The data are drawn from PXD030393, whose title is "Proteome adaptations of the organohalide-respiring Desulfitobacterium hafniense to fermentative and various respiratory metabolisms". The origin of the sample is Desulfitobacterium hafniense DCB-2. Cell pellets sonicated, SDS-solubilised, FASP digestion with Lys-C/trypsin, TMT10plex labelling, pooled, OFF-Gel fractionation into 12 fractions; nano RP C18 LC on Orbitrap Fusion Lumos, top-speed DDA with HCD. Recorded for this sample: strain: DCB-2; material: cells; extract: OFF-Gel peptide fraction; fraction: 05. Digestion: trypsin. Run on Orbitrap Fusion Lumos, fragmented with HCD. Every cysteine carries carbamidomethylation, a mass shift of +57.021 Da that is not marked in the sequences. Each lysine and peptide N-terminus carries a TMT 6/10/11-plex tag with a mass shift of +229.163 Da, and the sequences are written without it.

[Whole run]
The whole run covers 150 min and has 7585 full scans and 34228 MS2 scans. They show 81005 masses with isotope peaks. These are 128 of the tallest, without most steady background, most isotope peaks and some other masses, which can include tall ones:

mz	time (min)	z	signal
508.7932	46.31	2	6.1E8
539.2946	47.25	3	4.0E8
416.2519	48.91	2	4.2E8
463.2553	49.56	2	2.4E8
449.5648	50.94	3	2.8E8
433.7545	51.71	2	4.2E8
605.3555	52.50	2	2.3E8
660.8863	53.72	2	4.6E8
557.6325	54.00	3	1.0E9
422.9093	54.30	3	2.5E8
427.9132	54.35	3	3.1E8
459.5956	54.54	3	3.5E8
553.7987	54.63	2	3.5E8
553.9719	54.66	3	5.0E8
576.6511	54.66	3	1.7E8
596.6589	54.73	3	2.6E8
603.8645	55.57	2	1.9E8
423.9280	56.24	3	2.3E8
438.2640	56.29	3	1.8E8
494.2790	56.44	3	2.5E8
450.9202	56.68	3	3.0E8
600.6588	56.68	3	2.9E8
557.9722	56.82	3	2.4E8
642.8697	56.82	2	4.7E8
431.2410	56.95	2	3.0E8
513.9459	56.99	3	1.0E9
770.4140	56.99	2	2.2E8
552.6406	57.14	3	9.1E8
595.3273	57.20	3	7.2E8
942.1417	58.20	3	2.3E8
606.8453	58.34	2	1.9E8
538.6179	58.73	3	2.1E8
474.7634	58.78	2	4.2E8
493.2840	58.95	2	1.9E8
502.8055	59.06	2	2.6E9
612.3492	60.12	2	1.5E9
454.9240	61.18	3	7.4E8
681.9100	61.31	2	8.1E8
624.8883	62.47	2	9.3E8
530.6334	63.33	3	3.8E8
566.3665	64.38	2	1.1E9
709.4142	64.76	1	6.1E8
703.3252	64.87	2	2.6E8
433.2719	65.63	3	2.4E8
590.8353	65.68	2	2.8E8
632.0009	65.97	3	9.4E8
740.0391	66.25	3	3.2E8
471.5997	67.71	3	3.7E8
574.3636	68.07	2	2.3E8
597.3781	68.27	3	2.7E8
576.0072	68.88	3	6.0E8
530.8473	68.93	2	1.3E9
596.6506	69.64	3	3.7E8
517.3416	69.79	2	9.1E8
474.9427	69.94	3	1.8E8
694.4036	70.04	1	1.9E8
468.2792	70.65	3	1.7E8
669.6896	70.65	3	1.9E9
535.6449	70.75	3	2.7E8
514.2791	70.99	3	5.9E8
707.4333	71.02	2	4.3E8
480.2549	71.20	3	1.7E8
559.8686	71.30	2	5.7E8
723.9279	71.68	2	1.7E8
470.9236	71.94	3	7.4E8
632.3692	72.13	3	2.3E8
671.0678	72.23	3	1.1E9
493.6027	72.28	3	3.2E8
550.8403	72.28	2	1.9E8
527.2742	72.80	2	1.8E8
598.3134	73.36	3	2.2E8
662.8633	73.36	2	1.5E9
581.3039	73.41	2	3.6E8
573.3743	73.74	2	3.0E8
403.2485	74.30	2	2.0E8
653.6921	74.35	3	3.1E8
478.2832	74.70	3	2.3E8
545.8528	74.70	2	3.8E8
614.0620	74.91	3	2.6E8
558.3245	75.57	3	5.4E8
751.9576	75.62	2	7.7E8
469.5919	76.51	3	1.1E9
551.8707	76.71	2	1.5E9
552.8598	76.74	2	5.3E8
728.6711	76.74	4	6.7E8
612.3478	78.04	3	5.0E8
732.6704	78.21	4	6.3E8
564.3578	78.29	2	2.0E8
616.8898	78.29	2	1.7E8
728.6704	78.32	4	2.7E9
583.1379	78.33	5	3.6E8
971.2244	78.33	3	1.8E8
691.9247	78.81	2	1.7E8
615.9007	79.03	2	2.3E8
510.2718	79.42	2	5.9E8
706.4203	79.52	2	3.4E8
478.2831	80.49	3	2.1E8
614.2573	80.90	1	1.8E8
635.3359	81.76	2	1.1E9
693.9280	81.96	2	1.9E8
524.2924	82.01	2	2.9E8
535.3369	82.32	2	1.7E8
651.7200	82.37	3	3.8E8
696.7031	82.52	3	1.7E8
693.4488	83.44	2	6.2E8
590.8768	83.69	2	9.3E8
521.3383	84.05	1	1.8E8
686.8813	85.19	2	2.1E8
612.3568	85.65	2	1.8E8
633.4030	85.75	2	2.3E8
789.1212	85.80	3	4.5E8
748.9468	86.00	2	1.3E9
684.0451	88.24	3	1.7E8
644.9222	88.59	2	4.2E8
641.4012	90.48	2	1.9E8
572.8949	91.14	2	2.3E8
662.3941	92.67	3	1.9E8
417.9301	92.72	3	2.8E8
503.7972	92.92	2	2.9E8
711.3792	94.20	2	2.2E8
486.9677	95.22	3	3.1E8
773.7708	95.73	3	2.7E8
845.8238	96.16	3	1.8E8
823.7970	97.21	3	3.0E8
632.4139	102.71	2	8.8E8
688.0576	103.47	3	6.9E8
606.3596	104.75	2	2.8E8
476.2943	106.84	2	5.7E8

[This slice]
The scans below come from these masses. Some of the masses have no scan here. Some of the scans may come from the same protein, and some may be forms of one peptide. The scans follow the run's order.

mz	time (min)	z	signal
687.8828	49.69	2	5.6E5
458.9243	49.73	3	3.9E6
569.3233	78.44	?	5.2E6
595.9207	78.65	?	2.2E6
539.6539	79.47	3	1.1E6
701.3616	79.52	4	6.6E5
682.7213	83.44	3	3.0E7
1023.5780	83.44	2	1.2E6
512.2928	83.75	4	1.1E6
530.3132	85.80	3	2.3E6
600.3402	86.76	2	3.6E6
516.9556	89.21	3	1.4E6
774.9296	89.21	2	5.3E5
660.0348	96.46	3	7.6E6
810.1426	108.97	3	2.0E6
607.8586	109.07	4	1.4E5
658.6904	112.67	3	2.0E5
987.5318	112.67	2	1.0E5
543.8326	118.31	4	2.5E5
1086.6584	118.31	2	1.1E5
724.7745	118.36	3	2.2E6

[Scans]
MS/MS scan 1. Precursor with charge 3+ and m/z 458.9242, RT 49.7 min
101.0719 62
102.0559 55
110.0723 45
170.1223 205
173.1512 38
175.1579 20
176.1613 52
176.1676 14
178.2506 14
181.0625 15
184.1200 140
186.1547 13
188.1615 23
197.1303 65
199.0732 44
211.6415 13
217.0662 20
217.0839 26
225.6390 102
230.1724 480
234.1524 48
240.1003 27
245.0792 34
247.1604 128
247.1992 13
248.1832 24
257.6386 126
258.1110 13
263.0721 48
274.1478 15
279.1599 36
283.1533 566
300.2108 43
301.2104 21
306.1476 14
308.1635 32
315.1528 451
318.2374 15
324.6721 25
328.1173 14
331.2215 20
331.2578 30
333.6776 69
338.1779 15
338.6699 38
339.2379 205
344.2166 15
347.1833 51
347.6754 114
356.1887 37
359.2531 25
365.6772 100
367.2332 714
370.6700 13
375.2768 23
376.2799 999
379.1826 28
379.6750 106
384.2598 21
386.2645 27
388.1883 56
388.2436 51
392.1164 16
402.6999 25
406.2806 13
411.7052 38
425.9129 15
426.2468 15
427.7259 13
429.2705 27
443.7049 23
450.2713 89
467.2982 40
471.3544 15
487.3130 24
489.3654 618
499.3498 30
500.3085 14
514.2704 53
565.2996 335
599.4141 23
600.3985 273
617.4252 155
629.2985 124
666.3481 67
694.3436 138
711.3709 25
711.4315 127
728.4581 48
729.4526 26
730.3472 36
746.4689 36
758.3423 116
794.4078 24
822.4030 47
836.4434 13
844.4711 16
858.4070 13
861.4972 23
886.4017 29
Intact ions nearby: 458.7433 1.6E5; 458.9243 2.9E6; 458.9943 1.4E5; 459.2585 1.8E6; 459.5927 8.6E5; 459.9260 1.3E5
Rank 1: HM(+15.99)DEQLK (confident)
Source protein: Putative transcriptional regulator, PucR family (Dhaf_0789, B8FWW7)
Assigned peaks: 376.2799 = y_1; 489.3654 = y_2; 617.4252 = y_3; 746.4689 = y_4; 861.4972 = y_5; 367.2332 = b_1; 184.1200 = b_1++; 514.2704 = b_2; 257.6386 = b_2++; 629.2985 = b_3; 315.1528 = b_3++; 758.3423 = b_4; 379.6750 = b_4++; 886.4017 = b_5; 443.7049 = b_5++; 359.2531 = y_1-NH3; 471.3544 = y_2-H2O; 599.4141 = y_3-H2O; 600.3985 = y_3-NH3; 728.4581 = y_4-H2O; 844.4711 = y_5-NH3; 450.2713 = b_2-CH4SO; 565.2996 = b_3-CH4SO; 306.1476 = b_3-H2O++; 694.3436 = b_4-CH4SO; 370.6700 = b_4-H2O++; 822.4030 = b_5-CH4SO; 339.2379 = a_1; 730.3472 = a_4; 858.4070 = a_5; 217.0839 = int. DE-CO; 240.1003 = int. EQ-H2O; 245.0792 = int. DE; 258.1110 = int. EQ; 263.0721 = int. M(+15.99)D; 392.1164 = int. M(+15.99)DE; 101.0719 = immonium Q; 102.0559 = immonium E; 110.0723 = immonium H; 230.1724 = intact tag

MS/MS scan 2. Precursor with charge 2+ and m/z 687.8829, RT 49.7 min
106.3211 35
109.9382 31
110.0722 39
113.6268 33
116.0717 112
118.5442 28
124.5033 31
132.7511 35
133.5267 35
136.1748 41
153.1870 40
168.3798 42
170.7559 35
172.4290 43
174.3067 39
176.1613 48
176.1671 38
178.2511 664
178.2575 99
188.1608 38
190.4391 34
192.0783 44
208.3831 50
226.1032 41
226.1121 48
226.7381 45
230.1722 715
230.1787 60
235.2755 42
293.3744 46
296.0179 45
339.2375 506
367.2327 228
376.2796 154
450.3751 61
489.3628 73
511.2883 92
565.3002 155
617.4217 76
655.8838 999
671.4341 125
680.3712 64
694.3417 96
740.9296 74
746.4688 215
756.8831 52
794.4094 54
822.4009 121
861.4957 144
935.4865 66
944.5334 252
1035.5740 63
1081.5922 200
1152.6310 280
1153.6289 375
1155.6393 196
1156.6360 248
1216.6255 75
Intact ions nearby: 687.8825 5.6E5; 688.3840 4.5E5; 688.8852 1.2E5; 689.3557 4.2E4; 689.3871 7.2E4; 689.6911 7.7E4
Same neutral mass as scan 1, at another charge and at about the same time. Recurring here: scan 1's b_1, y_1, y_2, y_3, y_4 and y_5.
Rank 1: HM(+15.99)DEQLK (confident)
Source protein: Putative transcriptional regulator, PucR family (Dhaf_0789, B8FWW7)
Assigned peaks: 376.2796 = y_1; 489.3628 = y_2; 617.4217 = y_3; 746.4688 = y_4; 861.4957 = y_5; 367.2327 = b_1; 944.5334 = y_6-CH4SO; 565.3002 = b_3-CH4SO; 694.3417 = b_4-CH4SO; 822.4009 = b_5-CH4SO; 935.4865 = b_6-CH4SO; 339.2375 = a_1; 655.8838 = precursor-CH4SO++; 110.0722 = immonium H; 230.1722 = intact tag

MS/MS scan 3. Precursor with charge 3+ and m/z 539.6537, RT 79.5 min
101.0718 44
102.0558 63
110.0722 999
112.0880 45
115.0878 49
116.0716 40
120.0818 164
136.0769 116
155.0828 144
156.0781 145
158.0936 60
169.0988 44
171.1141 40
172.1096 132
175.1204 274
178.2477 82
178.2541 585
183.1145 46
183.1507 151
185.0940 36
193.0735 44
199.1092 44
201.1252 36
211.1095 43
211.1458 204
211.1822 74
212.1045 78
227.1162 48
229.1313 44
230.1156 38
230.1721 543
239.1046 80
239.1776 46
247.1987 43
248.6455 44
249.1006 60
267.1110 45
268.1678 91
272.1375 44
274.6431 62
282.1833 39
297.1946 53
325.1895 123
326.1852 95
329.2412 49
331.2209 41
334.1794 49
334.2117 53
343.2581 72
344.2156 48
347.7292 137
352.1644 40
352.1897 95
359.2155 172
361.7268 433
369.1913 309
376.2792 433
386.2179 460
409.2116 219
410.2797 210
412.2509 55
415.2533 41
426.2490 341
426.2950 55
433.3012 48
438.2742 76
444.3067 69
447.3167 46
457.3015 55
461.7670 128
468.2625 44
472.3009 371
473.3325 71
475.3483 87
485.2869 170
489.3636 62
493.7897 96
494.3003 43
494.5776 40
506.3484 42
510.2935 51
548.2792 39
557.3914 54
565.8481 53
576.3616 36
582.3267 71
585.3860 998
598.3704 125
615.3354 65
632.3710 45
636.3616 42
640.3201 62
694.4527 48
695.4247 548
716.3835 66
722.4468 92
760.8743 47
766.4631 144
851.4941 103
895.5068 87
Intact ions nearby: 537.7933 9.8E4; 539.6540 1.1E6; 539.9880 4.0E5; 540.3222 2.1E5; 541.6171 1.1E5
Rank 1: EILHQ(+0.98)APLVPGGR (confident)
Source protein: Precorrin-6y C5,15-methyltransferase (Decarboxylating), CbiE subunit (Dhaf_1296, B8G234)
Assigned peaks: 175.1204 = y_1; 386.2179 = y_4; 485.2869 = y_5; 598.3704 = y_6; 695.4247 = y_7; 766.4631 = y_8; 895.5068 = y_9; 359.2155 = b_1; 472.3009 = b_2; 585.3860 = b_3; 722.4468 = b_4; 361.7268 = b_4++; 851.4941 = b_5; 426.2490 = b_5++; 461.7670 = b_6++; 510.2935 = b_7++; 158.0936 = y_1-NH3; 272.1375 = y_3-NH3; 369.1913 = y_4-NH3; 468.2625 = y_5-NH3; 331.2209 = a_1; 444.3067 = a_2; 557.3914 = a_3; 694.4527 = a_4; 155.0828 = int. PG; 169.0988 = int. AP; 183.1507 = int. PL-CO; 211.1458 = int. PL; 212.1045 = int. PGG; 267.1110 = int. HQ(+0.98); 282.1833 = int. APL; 102.0558 = immonium E; 110.0722 = immonium H; 112.0880 = immonium R-NH3; 230.1721 = intact tag

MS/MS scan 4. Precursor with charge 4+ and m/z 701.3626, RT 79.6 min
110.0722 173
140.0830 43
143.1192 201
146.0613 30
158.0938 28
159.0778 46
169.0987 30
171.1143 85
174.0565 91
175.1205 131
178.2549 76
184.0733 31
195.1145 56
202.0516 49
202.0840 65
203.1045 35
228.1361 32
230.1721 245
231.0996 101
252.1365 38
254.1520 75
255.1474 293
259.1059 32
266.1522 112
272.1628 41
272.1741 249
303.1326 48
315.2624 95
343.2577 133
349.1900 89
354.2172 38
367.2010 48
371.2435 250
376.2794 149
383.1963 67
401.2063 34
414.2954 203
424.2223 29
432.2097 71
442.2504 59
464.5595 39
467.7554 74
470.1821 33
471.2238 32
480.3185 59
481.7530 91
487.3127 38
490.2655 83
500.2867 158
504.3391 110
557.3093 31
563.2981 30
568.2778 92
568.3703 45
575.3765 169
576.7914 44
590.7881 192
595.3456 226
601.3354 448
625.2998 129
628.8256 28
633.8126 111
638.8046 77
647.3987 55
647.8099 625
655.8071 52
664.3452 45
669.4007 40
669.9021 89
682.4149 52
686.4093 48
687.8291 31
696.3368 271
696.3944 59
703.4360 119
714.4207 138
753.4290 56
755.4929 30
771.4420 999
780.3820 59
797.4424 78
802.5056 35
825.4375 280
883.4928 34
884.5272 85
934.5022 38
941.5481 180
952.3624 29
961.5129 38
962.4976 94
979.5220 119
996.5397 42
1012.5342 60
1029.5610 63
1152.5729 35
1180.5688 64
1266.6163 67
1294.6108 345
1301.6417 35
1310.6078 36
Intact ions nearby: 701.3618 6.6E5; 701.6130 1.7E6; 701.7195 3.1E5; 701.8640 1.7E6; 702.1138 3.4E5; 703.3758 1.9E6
Rank 1: IAESDYPFFWSDAYSKYPR picked at isotope +2 (unlikely)
Source protein: Putative transcriptional regulator, PucR family (Dhaf_0789, B8FWW7), if the peptide is right
Assigned peaks: 175.1205 = y_1; 272.1741 = y_2; 343.2577 = b_1; 414.2954 = b_2; 158.0938 = y_1-NH3; 255.1474 = y_2-NH3; 315.2624 = a_1; 230.1721 = intact tag

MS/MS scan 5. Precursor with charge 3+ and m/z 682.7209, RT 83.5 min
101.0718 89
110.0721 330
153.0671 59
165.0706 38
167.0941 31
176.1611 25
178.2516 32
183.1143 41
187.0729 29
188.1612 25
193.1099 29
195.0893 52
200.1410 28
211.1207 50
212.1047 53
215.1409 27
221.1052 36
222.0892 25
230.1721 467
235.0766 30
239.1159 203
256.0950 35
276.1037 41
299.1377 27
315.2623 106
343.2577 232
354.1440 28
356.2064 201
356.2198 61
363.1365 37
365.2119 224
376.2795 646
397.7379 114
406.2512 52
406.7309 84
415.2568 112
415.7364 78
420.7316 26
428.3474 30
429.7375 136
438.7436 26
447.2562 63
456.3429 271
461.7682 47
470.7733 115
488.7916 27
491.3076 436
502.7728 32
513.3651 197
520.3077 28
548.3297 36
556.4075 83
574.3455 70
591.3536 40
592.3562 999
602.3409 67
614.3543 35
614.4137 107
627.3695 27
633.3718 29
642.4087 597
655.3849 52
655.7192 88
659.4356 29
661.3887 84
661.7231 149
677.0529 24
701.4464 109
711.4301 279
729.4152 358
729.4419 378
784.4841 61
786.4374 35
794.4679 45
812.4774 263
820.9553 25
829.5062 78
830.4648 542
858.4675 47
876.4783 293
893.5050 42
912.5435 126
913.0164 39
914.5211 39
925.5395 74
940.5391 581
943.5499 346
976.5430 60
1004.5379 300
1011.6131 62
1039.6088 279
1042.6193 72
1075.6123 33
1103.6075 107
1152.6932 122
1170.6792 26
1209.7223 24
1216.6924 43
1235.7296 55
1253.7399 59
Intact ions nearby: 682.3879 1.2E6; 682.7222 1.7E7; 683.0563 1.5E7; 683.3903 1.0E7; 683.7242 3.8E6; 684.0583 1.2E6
Rank 1: LLGESM(+15.99)QVLTHTDK (confident)
Source protein: Threonine synthase (Dhaf_3053, B8G015)
Assigned peaks: 376.2795 = y_1; 491.3076 = y_2; 592.3562 = y_3; 729.4152 = y_4; 365.2119 = y_4++; 830.4648 = y_5; 415.7364 = y_5++; 943.5499 = y_6; 1042.6193 = y_7; 1170.6792 = y_8; 343.2577 = b_1; 456.3429 = b_2; 513.3651 = b_3; 642.4087 = b_4; 729.4419 = b_5; 876.4783 = b_6; 1004.5379 = b_7; 1103.6075 = b_8; 1216.6924 = b_9; 574.3455 = y_3-H2O; 356.2064 = y_4-H2O++; 406.7309 = y_5-H2O++; 925.5395 = y_6-H2O; 711.4301 = b_5-H2O; 812.4774 = b_6-CH4SO; 858.4675 = b_6-H2O; 940.5391 = b_7-CH4SO; 1039.6088 = b_8-CH4SO; 1152.6932 = b_9-CH4SO; 1253.7399 = b_10-CH4SO; 315.2623 = a_1; 428.3474 = a_2; 614.4137 = a_4; 701.4464 = a_5; 976.5430 = a_7; 1075.6123 = a_8; 661.3887 = precursor-CH4SO+++; 677.0529 = precursor-NH3+++; 187.0729 = int. GE; 211.1207 = int. TH-CO; 215.1409 = int. LT; 221.1052 = int. TH-H2O; 235.0766 = int. SM(+15.99); 239.1159 = int. TH; 276.1037 = int. M(+15.99)Q; 354.1440 = int. HTD; 363.1365 = int. SM(+15.99)Q; 101.0718 = immonium Q; 110.0721 = immonium H; 230.1721 = intact tag; 661.7231 = precursor-CH4SO+++ isotope

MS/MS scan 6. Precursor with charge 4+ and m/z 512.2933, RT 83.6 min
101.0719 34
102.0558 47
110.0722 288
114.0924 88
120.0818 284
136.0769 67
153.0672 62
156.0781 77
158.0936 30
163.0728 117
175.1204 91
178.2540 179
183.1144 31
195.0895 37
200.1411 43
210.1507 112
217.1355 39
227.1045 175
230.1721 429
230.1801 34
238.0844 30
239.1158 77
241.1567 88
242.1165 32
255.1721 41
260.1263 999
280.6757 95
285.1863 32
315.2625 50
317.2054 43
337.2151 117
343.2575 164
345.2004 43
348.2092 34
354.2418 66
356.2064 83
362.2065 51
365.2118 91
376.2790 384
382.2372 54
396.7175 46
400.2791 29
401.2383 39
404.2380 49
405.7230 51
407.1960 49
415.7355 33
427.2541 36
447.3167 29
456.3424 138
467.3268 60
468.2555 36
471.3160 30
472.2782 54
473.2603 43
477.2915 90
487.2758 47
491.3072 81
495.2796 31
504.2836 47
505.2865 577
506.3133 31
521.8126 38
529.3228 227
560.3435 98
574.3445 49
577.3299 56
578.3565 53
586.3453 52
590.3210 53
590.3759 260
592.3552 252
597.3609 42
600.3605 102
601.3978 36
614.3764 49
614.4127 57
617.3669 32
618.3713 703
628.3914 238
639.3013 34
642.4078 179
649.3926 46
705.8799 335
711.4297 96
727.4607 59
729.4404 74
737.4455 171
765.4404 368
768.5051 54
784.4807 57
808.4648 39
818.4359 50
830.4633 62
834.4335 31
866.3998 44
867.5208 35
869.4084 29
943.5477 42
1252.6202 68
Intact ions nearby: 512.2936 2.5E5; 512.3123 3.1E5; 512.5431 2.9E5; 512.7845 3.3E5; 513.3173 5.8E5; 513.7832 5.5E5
Same neutral mass as scan 5, at another charge and at about the same time. Shared peaks include that scan's b_5, y_1, y_2, y_3, y_4++, y_5, y_5++ and y_6.
Rank 1: LLGESM(+15.99)QVLTHTDK (confident)
Source protein: Threonine synthase (Dhaf_3053, B8G015)
Assigned peaks: 376.2790 = y_1; 491.3072 = y_2; 592.3552 = y_3; 365.2118 = y_4++; 830.4633 = y_5; 415.7355 = y_5++; 943.5477 = y_6; 472.2782 = y_6++; 521.8126 = y_7++; 348.2092 = y_7+++; 343.2575 = b_1; 456.3424 = b_2; 642.4078 = b_4; 729.4404 = b_5; 574.3445 = y_3-H2O; 356.2064 = y_4-H2O++; 577.3299 = y_8-NH3++; 711.4297 = b_5-H2O; 315.2625 = a_1; 614.4127 = a_4; 101.0719 = immonium Q; 102.0558 = immonium E; 110.0722 = immonium H; 230.1721 = intact tag

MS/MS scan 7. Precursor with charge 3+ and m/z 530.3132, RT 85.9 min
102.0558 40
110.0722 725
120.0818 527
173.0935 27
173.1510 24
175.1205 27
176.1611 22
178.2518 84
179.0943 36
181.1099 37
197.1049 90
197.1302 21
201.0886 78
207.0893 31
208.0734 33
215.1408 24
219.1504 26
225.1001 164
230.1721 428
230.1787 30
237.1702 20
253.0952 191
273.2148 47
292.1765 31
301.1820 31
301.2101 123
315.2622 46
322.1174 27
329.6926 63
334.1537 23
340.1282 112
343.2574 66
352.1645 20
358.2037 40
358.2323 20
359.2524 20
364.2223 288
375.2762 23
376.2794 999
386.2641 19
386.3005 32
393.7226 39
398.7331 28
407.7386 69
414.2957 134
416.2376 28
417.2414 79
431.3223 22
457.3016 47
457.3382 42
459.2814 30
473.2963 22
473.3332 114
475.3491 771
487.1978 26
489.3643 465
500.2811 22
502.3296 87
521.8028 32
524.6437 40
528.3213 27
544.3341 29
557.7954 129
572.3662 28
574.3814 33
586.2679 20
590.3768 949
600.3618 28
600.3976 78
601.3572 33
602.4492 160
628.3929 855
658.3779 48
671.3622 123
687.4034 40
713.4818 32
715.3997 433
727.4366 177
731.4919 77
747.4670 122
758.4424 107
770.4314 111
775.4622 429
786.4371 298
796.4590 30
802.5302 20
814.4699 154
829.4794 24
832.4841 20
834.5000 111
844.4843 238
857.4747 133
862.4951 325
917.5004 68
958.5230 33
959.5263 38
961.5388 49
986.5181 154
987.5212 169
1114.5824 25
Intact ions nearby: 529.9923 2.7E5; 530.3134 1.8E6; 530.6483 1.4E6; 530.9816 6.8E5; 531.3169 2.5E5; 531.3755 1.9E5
Rank 1: ALDVFSHDVK (confident)
Source protein: Acetate kinase (ackA, B8FRT2)
Assigned peaks: 376.2794 = y_1; 475.3491 = y_2; 590.3768 = y_3; 727.4366 = y_4; 364.2223 = y_4++; 814.4699 = y_5; 407.7386 = y_5++; 961.5388 = y_6; 301.2101 = b_1; 414.2957 = b_2; 628.3929 = b_4; 775.4622 = b_5; 862.4951 = b_6; 500.2811 = b_7++; 1114.5824 = b_8; 557.7954 = b_8++; 359.2524 = y_1-NH3; 457.3382 = y_2-H2O; 572.3662 = y_3-H2O; 796.4590 = y_5-H2O; 398.7331 = y_5-H2O++; 521.8028 = y_7-H2O++; 844.4843 = b_6-H2O; 273.2148 = a_1; 386.3005 = a_2; 600.3976 = a_4; 747.4670 = a_5; 834.5000 = a_6; 197.1049 = int. SH-CO; 207.0893 = int. SH-H2O; 225.1001 = int. SH; 253.0952 = int. HD; 322.1174 = int. SHD-H2O; 340.1282 = int. SHD; 352.1645 = int. HDV; 487.1978 = int. FSHD; 110.0722 = immonium H; 120.0818 = immonium F; 230.1721 = intact tag

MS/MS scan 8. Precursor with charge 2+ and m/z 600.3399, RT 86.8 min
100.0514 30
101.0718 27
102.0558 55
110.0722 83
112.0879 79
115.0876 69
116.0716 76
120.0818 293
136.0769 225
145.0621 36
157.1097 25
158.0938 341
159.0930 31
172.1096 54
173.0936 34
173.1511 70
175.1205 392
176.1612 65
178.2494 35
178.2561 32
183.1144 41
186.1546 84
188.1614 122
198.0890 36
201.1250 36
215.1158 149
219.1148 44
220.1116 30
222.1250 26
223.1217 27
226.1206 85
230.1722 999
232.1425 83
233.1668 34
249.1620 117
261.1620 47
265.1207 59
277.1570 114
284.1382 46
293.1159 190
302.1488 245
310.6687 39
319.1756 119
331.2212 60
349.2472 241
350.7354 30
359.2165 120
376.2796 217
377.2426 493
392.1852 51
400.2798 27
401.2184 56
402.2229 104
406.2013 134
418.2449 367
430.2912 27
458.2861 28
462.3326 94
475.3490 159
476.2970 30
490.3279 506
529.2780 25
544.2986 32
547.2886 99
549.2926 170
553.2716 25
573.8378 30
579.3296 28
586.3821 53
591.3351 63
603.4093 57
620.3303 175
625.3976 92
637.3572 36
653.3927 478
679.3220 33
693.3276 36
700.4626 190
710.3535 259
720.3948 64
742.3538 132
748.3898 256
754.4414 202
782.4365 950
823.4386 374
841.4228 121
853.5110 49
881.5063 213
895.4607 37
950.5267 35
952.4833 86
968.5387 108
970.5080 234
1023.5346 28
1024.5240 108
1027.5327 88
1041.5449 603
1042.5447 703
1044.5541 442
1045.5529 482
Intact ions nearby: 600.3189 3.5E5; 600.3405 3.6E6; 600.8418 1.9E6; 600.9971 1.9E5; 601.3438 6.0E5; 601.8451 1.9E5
Rank 1: FLYEVSGR (confident)
Source protein: Threonine synthase (Dhaf_3053, B8G015)
Assigned peaks: 175.1205 = y_1; 232.1425 = y_2; 319.1756 = y_3; 418.2449 = y_4; 547.2886 = y_5; 710.3535 = y_6; 823.4386 = y_7; 377.2426 = b_1; 490.3279 = b_2; 653.3927 = b_3; 782.4365 = b_4; 881.5063 = b_5; 968.5387 = b_6; 157.1097 = y_1-H2O; 158.0938 = y_1-NH3; 215.1158 = y_2-NH3; 302.1488 = y_3-NH3; 401.2184 = y_4-NH3; 529.2780 = y_5-H2O; 693.3276 = y_6-NH3; 950.5267 = b_6-H2O; 349.2472 = a_1; 462.3326 = a_2; 625.3976 = a_3; 754.4414 = a_4; 853.5110 = a_5; 591.3351 = precursor-H2O++; 145.0621 = int. SG; 249.1620 = int. LY-CO; 265.1207 = int. YE-CO; 277.1570 = int. LY; 293.1159 = int. YE; 392.1852 = int. YEV; 406.2013 = int. LYE; 102.0558 = immonium E; 112.0879 = immonium R-NH3; 120.0818 = immonium F; 136.0769 = immonium Y; 230.1722 = intact tag

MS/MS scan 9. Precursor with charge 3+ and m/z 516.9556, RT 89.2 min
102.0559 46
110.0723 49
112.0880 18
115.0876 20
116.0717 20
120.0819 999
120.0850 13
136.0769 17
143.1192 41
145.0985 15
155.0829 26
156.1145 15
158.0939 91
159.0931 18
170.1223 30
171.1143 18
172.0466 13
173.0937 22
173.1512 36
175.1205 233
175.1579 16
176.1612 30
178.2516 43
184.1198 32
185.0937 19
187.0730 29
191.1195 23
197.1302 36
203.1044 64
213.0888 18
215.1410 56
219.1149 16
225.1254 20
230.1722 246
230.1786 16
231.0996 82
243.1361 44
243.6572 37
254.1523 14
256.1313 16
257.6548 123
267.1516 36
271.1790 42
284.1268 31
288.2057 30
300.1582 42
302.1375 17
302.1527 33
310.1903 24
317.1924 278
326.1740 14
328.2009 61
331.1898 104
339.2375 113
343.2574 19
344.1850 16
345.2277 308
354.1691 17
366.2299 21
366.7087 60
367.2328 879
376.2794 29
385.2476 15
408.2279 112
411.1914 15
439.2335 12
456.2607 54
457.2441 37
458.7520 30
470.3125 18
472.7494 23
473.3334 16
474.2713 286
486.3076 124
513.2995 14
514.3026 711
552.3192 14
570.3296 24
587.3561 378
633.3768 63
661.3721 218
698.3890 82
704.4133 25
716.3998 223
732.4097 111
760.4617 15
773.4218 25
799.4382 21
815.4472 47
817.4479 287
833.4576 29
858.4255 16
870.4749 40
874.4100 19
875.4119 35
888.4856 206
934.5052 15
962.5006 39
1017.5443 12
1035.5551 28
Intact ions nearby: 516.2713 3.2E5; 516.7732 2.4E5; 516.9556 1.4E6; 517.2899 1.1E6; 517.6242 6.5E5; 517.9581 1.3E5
Rank 1: HFFATELEGLR (confident)
Source protein: Putative transcriptional regulator, PucR family (Dhaf_0789, B8FWW7)
Assigned peaks: 175.1205 = y_1; 288.2057 = y_2; 345.2277 = y_3; 474.2713 = y_4; 587.3561 = y_5; 716.3998 = y_6; 817.4479 = y_7; 888.4856 = y_8; 1035.5551 = y_9; 367.2328 = b_1; 184.1198 = b_1++; 514.3026 = b_2; 257.6548 = b_2++; 661.3721 = b_3; 331.1898 = b_3++; 732.4097 = b_4; 366.7087 = b_4++; 833.4576 = b_5; 962.5006 = b_6; 158.0939 = y_1-NH3; 271.1790 = y_2-NH3; 328.2009 = y_3-NH3; 456.2607 = y_4-H2O; 457.2441 = y_4-NH3; 570.3296 = y_5-NH3; 698.3890 = y_6-H2O; 799.4382 = y_7-H2O; 870.4749 = y_8-H2O; 1017.5443 = y_9-H2O; 815.4472 = b_5-H2O; 408.2279 = b_5-H2O++; 472.7494 = b_6-H2O++; 339.2375 = a_1; 486.3076 = a_2; 633.3768 = a_3; 704.4133 = a_4; 934.5052 = a_6; 143.1192 = int. GL-CO; 145.0985 = int. AT-CO; 155.0829 = int. AT-H2O; 171.1143 = int. GL; 173.0937 = int. AT; 187.0730 = int. EG; 191.1195 = int. FA-CO; 203.1044 = int. TE-CO; 213.0888 = int. TE-H2O; 215.1410 = int. EL-CO; 219.1149 = int. FA; 225.1254 = int. EL-H2O; 231.0996 = int. TE; 243.1361 = int. EL; 284.1268 = int. ATE-H2O; 300.1582 = int. LEG; 302.1375 = int. ATE; 326.1740 = int. TEL-H2O; 344.1850 = int. TEL; 102.0559 = immonium E; 110.0723 = immonium H; 112.0880 = immonium R-NH3; 120.0819 = immonium F; 230.1722 = intact tag

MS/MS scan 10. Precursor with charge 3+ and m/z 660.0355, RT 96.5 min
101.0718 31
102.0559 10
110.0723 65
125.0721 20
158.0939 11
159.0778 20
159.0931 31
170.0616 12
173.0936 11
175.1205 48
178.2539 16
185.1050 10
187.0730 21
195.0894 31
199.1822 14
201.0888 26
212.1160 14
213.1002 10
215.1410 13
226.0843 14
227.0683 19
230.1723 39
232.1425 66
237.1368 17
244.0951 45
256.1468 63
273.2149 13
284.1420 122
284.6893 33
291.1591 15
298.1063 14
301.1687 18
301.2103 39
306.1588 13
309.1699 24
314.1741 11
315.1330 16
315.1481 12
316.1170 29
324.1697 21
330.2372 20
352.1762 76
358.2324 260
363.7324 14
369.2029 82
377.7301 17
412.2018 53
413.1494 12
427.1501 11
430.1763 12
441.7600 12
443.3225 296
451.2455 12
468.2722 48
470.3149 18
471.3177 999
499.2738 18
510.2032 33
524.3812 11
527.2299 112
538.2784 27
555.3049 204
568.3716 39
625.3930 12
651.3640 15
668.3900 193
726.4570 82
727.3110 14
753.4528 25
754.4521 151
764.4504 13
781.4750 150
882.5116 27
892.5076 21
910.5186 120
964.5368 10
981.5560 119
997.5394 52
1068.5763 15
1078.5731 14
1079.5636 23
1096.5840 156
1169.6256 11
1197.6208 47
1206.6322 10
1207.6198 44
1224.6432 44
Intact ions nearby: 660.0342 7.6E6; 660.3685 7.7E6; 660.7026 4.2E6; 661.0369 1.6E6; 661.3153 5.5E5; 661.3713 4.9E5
Rank 1: AGIPWQDAELLSVHGR (confident)
Source protein: Precorrin-6y C5,15-methyltransferase (Decarboxylating), CbiE subunit (Dhaf_1296, B8G234)
Assigned peaks: 175.1205 = y_1; 232.1425 = y_2; 369.2029 = y_3; 185.1050 = y_3++; 468.2722 = y_4; 555.3049 = y_5; 668.3900 = y_6; 781.4750 = y_7; 910.5186 = y_8; 981.5560 = y_9; 1096.5840 = y_10; 1224.6432 = y_11; 301.2103 = b_1; 358.2324 = b_2; 471.3177 = b_3; 568.3716 = b_4; 754.4521 = b_5; 882.5116 = b_6; 997.5394 = b_7; 1068.5763 = b_8; 1197.6208 = b_9; 158.0939 = y_1-NH3; 352.1762 = y_3-NH3; 451.2455 = y_4-NH3; 538.2784 = y_5-NH3; 651.3640 = y_6-NH3; 764.4504 = y_7-NH3; 892.5076 = y_8-H2O; 964.5368 = y_9-NH3; 1078.5731 = y_10-H2O; 1079.5636 = y_10-NH3; 1206.6322 = y_11-H2O; 1207.6198 = y_11-NH3; 273.2149 = a_1; 330.2372 = a_2; 443.3225 = a_3; 726.4570 = a_5; 1169.6256 = a_9; 159.0778 = int. DA-CO; 173.0936 = int. AE-CO; 187.0730 = int. DA; 195.0894 = int. HG; 201.0888 = int. AE; 237.1368 = int. VH; 244.0951 = int. QD; 256.1468 = int. PW-CO; 284.1420 = int. PW; 298.1063 = int. DAE-H2O; 306.1588 = int. SVH-H2O; 314.1741 = int. AEL; 315.1330 = int. QDA; 315.1481 = int. WQ; 316.1170 = int. DAE; 324.1697 = int. SVH; 412.2018 = int. PWQ; 430.1763 = int. WQD; 527.2299 = int. PWQD; 727.3110 = int. PWQDAE; 101.0718 = immonium Q; 102.0559 = immonium E; 110.0723 = immonium H; 159.0931 = immonium W; 230.1723 = intact tag

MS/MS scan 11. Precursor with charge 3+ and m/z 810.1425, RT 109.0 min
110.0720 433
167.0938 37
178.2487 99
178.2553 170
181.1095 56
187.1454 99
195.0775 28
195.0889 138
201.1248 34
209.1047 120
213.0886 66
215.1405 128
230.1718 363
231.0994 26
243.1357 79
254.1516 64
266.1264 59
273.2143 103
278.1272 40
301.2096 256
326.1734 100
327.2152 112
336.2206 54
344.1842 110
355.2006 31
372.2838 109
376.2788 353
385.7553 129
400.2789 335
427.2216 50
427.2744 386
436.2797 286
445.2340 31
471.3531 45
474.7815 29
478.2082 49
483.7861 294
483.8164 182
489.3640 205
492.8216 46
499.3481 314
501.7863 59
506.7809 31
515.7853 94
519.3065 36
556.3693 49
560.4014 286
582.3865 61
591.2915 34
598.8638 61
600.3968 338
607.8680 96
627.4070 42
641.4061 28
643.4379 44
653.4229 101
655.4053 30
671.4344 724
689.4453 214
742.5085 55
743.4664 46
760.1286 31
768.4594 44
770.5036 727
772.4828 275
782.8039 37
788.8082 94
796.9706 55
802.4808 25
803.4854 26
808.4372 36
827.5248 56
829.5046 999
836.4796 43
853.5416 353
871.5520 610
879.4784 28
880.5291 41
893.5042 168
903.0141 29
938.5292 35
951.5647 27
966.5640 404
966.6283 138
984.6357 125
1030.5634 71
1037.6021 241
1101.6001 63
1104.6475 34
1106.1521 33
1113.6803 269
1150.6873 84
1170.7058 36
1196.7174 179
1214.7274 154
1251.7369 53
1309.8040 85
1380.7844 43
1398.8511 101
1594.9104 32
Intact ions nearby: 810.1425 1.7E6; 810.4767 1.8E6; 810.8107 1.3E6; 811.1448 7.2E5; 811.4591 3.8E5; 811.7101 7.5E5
Rank 1: AVVTAVTLETLAHGM(+15.99)EALK (confident)
Source protein: Precorrin-6y C5,15-methyltransferase (Decarboxylating), CbiE subunit (Dhaf_1296, B8G234)
Assigned peaks: 376.2788 = y_1; 489.3640 = y_2; 560.4014 = y_3; 689.4453 = y_4; 836.4796 = y_5; 893.5042 = y_6; 1030.5634 = y_7; 515.7853 = y_7++; 1101.6001 = y_8; 301.2096 = b_1; 400.2789 = b_2; 499.3481 = b_3; 600.3968 = b_4; 671.4344 = b_5; 770.5036 = b_6; 871.5520 = b_7; 984.6357 = b_8; 1113.6803 = b_9; 1214.7274 = b_10; 1398.8511 = b_12; 768.4594 = b_13++; 796.9706 = b_14++; 336.2206 = y_4-H2O++; 772.4828 = y_5-CH4SO; 829.5046 = y_6-CH4SO; 966.5640 = y_7-CH4SO; 483.7861 = y_7-CH4SO++; 506.7809 = y_7-H2O++; 1037.6021 = y_8-CH4SO; 1150.6873 = y_9-CH4SO; 1251.7369 = y_10-CH4SO; 1380.7844 = y_11-CH4SO; 1594.9104 = y_13-CH4SO; 582.3865 = b_4-H2O; 653.4229 = b_5-H2O; 853.5416 = b_7-H2O; 966.6283 = b_8-H2O; 1196.7174 = b_10-H2O; 1309.8040 = b_11-H2O; 273.2143 = a_1; 372.2838 = a_2; 471.3531 = a_3; 643.4379 = a_5; 742.5085 = a_6; 788.8082 = precursor-CH4SO+++; 167.0938 = int. HG-CO; 181.1095 = int. AH-CO; 187.1454 = int. TL-CO; 195.0889 = int. HG; 201.1248 = int. VT; 209.1047 = int. AH; 213.0886 = int. ET-H2O; 215.1405 = int. TL; 231.0994 = int. ET; 243.1357 = int. LE; 266.1264 = int. AHG; 326.1734 = int. TLE-H2O; 344.1842 = int. TLE; 445.2340 = int. TLET; 110.0720 = immonium H; 230.1718 = intact tag

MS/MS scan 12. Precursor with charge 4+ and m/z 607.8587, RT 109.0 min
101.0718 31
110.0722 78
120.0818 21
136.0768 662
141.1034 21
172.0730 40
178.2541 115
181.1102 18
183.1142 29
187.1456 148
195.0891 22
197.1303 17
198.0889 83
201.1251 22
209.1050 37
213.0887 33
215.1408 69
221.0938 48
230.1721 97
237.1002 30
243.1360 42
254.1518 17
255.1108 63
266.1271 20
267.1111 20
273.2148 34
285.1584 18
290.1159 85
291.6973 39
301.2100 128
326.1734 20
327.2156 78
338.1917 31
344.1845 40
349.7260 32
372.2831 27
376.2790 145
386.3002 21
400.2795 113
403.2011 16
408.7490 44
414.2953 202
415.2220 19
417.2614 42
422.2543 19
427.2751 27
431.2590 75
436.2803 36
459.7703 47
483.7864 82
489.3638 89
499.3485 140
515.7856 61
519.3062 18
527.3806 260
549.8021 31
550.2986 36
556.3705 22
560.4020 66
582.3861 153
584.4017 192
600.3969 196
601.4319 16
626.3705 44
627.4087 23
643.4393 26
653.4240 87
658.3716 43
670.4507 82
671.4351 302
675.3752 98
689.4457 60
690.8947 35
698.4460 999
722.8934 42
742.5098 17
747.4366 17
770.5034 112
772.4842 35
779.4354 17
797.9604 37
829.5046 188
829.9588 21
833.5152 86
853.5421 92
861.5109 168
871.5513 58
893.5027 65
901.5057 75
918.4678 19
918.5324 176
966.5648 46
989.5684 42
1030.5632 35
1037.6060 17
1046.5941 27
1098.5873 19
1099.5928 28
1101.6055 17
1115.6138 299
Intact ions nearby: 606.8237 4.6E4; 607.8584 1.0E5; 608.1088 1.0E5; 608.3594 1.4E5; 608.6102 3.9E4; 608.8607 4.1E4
The same neutral mass as scan 11, at another charge and at about the same time. Recurring here: that scan's y_1, y_2, y_3, y_4, y_6, y_7, y_7++ and y_8.
Rank 1: AVVTAVTLETLAHGM(+15.99)EALK (confident)
Source protein: Precorrin-6y C5,15-methyltransferase (Decarboxylating), CbiE subunit (Dhaf_1296, B8G234)
Assigned peaks: 376.2790 = y_1; 489.3638 = y_2; 560.4020 = y_3; 689.4457 = y_4; 893.5027 = y_6; 1030.5632 = y_7; 515.7856 = y_7++; 1101.6055 = y_8; 658.3716 = y_10++; 722.8934 = y_11++; 779.4354 = y_12++; 829.9588 = y_13++; 301.2100 = b_1; 400.2795 = b_2; 499.3485 = b_3; 600.3969 = b_4; 671.4351 = b_5; 770.5034 = b_6; 871.5513 = b_7; 772.4842 = y_5-CH4SO; 829.5046 = y_6-CH4SO; 966.5648 = y_7-CH4SO; 483.7864 = y_7-CH4SO++; 1037.6060 = y_8-CH4SO; 626.3705 = y_10-CH4SO++; 690.8947 = y_11-CH4SO++; 747.4366 = y_12-CH4SO++; 797.9604 = y_13-CH4SO++; 582.3861 = b_4-H2O; 653.4240 = b_5-H2O; 853.5421 = b_7-H2O; 273.2148 = a_1; 372.2831 = a_2; 643.4393 = a_5; 742.5098 = a_6; 266.1271 = int. AHG; 326.1734 = int. TLE-H2O; 344.1845 = int. TLE; 415.2220 = int. ETLA; 110.0722 = immonium H; 230.1721 = intact tag

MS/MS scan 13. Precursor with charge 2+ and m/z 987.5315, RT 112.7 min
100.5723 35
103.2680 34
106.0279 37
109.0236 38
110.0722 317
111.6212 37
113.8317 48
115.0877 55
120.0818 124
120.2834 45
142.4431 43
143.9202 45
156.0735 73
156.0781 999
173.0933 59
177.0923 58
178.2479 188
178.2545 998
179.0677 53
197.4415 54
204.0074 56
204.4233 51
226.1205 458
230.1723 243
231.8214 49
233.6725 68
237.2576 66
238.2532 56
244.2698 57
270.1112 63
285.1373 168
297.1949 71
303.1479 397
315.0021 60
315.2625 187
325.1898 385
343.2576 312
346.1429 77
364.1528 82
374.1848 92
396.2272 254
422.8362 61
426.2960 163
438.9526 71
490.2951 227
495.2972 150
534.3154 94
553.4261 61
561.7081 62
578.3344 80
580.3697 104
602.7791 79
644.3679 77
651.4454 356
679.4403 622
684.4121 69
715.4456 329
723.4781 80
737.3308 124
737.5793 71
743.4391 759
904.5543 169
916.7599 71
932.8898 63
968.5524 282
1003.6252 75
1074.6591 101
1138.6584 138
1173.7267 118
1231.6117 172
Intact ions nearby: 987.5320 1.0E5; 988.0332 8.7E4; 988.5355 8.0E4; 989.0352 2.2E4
Rank 1: LM(+15.99)PGVPQVAVFDTAFH (confident)
Source protein: Acetate kinase (ackA, B8FRT2)
Assigned peaks: 156.0781 = y_1; 303.1479 = y_2; 374.1848 = y_3; 737.3308 = y_6; 1231.6117 = y_11; 343.2576 = b_1; 490.2951 = b_2; 644.3679 = b_4; 743.4391 = b_5; 968.5524 = b_7; 1138.6584 = b_9; 285.1373 = y_2-H2O; 426.2960 = b_2-CH4SO; 580.3697 = b_4-CH4SO; 679.4403 = b_5-CH4SO; 904.5543 = b_7-CH4SO; 1003.6252 = b_8-CH4SO; 1074.6591 = b_9-CH4SO; 1173.7267 = b_10-CH4SO; 315.2625 = a_1; 715.4456 = a_5; 325.1898 = int. VPQ; 346.1429 = int. FDT-H2O; 364.1528 = int. FDT; 396.2272 = int. PQVA; 495.2972 = int. PQVAV; 578.3344 = int. PGVPQV; 110.0722 = immonium H; 120.0818 = immonium F; 230.1723 = intact tag

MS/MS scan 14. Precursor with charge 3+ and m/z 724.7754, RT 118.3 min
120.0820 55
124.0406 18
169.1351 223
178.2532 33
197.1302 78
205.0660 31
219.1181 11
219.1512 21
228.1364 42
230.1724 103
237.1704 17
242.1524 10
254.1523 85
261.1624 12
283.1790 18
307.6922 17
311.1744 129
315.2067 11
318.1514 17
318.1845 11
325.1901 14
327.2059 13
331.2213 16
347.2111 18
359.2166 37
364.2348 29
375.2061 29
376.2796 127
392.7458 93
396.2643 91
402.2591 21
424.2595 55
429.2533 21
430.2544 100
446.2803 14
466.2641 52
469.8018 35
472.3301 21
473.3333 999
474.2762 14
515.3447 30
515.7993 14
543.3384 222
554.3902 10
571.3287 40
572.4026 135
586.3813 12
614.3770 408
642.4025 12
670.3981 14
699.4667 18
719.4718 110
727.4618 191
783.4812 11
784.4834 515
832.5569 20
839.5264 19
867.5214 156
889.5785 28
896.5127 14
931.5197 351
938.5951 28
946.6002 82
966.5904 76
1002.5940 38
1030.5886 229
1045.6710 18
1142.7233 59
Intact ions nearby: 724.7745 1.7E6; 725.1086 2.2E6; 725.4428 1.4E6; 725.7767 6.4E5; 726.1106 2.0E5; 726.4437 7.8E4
Rank 1: EAIALGM(+15.99)VPVGGLFVPK (confident)
Source protein: Threonine synthase (Dhaf_3053, B8G015)
Assigned peaks: 376.2796 = y_1; 473.3333 = y_2; 237.1704 = y_2++; 572.4026 = y_3; 719.4718 = y_4; 832.5569 = y_5; 889.5785 = y_6; 946.6002 = y_7; 1045.6710 = y_8; 1142.7233 = y_9; 359.2166 = b_1; 430.2544 = b_2; 543.3384 = b_3; 614.3770 = b_4; 727.4618 = b_5; 784.4834 = b_6; 931.5197 = b_7; 1030.5886 = b_8; 554.3902 = y_3-H2O; 867.5214 = b_7-CH4SO; 966.5904 = b_8-CH4SO; 331.2213 = a_1; 402.2591 = a_2; 515.3447 = a_3; 586.3813 = a_4; 699.4667 = a_5; 1002.5940 = a_8; 169.1351 = int. VP-CO; 197.1302 = int. VP; 205.0660 = int. GM(+15.99); 228.1364 = int. GGL; 242.1524 = int. ALG; 254.1523 = int. PVG; 261.1624 = int. LF; 311.1744 = int. PVGG; 318.1514 = int. LGM(+15.99); 318.1845 = int. GLF; 327.2059 = int. VGGL; 375.2061 = int. GGLF; 424.2595 = int. PVGGL; 571.3287 = int. PVGGLF; 120.0820 = immonium F; 230.1724 = intact tag

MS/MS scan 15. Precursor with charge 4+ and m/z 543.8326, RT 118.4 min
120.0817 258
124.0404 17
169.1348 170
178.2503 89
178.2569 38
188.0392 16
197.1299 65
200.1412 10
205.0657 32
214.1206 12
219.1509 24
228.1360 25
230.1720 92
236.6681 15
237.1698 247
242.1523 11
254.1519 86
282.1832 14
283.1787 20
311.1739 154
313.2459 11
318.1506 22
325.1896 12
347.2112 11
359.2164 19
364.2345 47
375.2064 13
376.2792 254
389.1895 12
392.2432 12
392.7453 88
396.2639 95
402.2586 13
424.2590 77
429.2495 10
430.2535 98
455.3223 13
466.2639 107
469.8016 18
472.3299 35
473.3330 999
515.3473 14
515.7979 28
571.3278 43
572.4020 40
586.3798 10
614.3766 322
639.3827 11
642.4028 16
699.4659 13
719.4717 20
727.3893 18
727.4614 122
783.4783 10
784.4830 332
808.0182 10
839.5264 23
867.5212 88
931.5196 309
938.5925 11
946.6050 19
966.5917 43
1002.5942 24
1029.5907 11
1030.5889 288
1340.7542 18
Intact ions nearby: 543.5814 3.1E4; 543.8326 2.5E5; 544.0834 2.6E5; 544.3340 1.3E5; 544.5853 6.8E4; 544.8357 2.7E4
Same neutral mass as scan 14, at another charge and at about the same time. Recurring here: that scan's b_7, b_8, y_1, y_2, y_2++, y_3, y_4 and y_7.
Rank 1: EAIALGM(+15.99)VPVGGLFVPK (confident)
Source protein: Threonine synthase (Dhaf_3053, B8G015)
Assigned peaks: 376.2792 = y_1; 473.3330 = y_2; 237.1698 = y_2++; 572.4020 = y_3; 719.4717 = y_4; 946.6050 = y_7; 359.2164 = b_1; 430.2535 = b_2; 614.3766 = b_4; 727.4614 = b_5; 784.4830 = b_6; 931.5196 = b_7; 1030.5889 = b_8; 1340.7542 = b_12; 455.3223 = y_2-H2O; 867.5212 = b_7-CH4SO; 966.5917 = b_8-CH4SO; 402.2586 = a_2; 515.3473 = a_3; 586.3798 = a_4; 699.4659 = a_5; 1002.5942 = a_8; 169.1348 = int. VP-CO; 197.1299 = int. VP; 205.0657 = int. GM(+15.99); 214.1206 = int. VGG; 228.1360 = int. GGL; 242.1523 = int. ALG; 254.1519 = int. PVG; 311.1739 = int. PVGG; 318.1506 = int. LGM(+15.99); 375.2064 = int. GGLF; 389.1895 = int. ALGM(+15.99); 424.2590 = int. PVGGL; 571.3278 = int. PVGGLF; 120.0817 = immonium F; 230.1720 = intact tag

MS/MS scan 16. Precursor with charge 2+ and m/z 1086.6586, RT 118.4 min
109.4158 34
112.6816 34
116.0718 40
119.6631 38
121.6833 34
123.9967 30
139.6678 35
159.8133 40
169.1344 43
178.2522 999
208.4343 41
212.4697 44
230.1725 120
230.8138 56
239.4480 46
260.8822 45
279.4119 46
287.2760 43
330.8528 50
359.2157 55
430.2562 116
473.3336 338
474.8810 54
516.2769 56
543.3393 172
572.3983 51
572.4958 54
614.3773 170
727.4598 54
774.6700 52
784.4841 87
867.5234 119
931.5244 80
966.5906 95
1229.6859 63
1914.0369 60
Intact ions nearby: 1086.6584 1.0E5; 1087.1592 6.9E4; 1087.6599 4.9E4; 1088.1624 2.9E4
Same neutral mass as scan 15, at another charge and at about the same time. Recurring here: that scan's b_1, b_2, b_4, b_5, b_6, b_7, y_2 and y_3.
Rank 1: EAIALGM(+15.99)VPVGGLFVPK (confident)
Source protein: Threonine synthase (Dhaf_3053, B8G015)
Assigned peaks: 473.3336 = y_2; 572.3983 = y_3; 359.2157 = b_1; 430.2562 = b_2; 543.3393 = b_3; 614.3773 = b_4; 727.4598 = b_5; 784.4841 = b_6; 931.5244 = b_7; 867.5234 = b_7-CH4SO; 966.5906 = b_8-CH4SO; 230.1725 = intact tag

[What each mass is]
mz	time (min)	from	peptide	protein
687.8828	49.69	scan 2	HM(+15.99)DEQLK	Putative transcriptional regulator, PucR family (B8FWW7)
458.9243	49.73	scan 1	HM(+15.99)DEQLK	Putative transcriptional regulator, PucR family (B8FWW7)
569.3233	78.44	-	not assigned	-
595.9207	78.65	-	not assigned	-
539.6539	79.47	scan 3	EILHQ(+0.98)APLVPGGR	Precorrin-6y C5,15-methyltransferase (Decarboxylating), CbiE subunit (B8G234)
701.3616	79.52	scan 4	IAESDYPFFWSDAYSKYPR picked at isotope +2 (only a guess)	Putative transcriptional regulator, PucR family (B8FWW7), if the peptide is right
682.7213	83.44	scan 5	LLGESM(+15.99)QVLTHTDK	Threonine synthase (B8G015)
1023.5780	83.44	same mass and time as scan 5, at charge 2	LLGESM(+15.99)QVLTHTDK	Threonine synthase (B8G015)
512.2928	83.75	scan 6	LLGESM(+15.99)QVLTHTDK	Threonine synthase (B8G015)
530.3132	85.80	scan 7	ALDVFSHDVK	ackA
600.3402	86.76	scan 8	FLYEVSGR	Threonine synthase (B8G015)
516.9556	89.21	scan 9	HFFATELEGLR	Putative transcriptional regulator, PucR family (B8FWW7)
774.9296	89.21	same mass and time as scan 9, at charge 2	HFFATELEGLR	Putative transcriptional regulator, PucR family (B8FWW7)
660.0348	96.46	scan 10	AGIPWQDAELLSVHGR	Precorrin-6y C5,15-methyltransferase (Decarboxylating), CbiE subunit (B8G234)
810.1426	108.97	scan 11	AVVTAVTLETLAHGM(+15.99)EALK	Precorrin-6y C5,15-methyltransferase (Decarboxylating), CbiE subunit (B8G234)
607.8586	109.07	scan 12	AVVTAVTLETLAHGM(+15.99)EALK	Precorrin-6y C5,15-methyltransferase (Decarboxylating), CbiE subunit (B8G234)
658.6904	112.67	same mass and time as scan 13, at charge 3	LM(+15.99)PGVPQVAVFDTAFH	ackA
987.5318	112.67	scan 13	LM(+15.99)PGVPQVAVFDTAFH	ackA
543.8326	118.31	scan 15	EAIALGM(+15.99)VPVGGLFVPK	Threonine synthase (B8G015)
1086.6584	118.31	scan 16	EAIALGM(+15.99)VPVGGLFVPK	Threonine synthase (B8G015)
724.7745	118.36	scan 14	EAIALGM(+15.99)VPVGGLFVPK	Threonine synthase (B8G015)

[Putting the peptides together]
- Scans 1, 2 and 9: 2 peptides of Putative transcriptional regulator, PucR family (Dhaf_0789, B8FWW7). These scans cover residues 183-189 and 250-260 of its 421 residues. Scan 4 may belong here too.
- Scans 3, 10, 11 and 12: 3 peptides of Precorrin-6y C5,15-methyltransferase (Decarboxylating), CbiE subunit (Dhaf_1296, B8G234). These scans cover residues 160-175 and 383-414 of its 455 residues.
- Scans 5, 6, 8, 14, 15 and 16: 3 peptides of Threonine synthase (Dhaf_3053, B8G015). These scans cover residues 17-33, 118-131 and 328-335 of its 494 residues.
- Scans 7 and 13: 2 peptides of Acetate kinase (ackA, B8FRT2). These scans cover residues 137-152 and 301-310 of its 399 residues.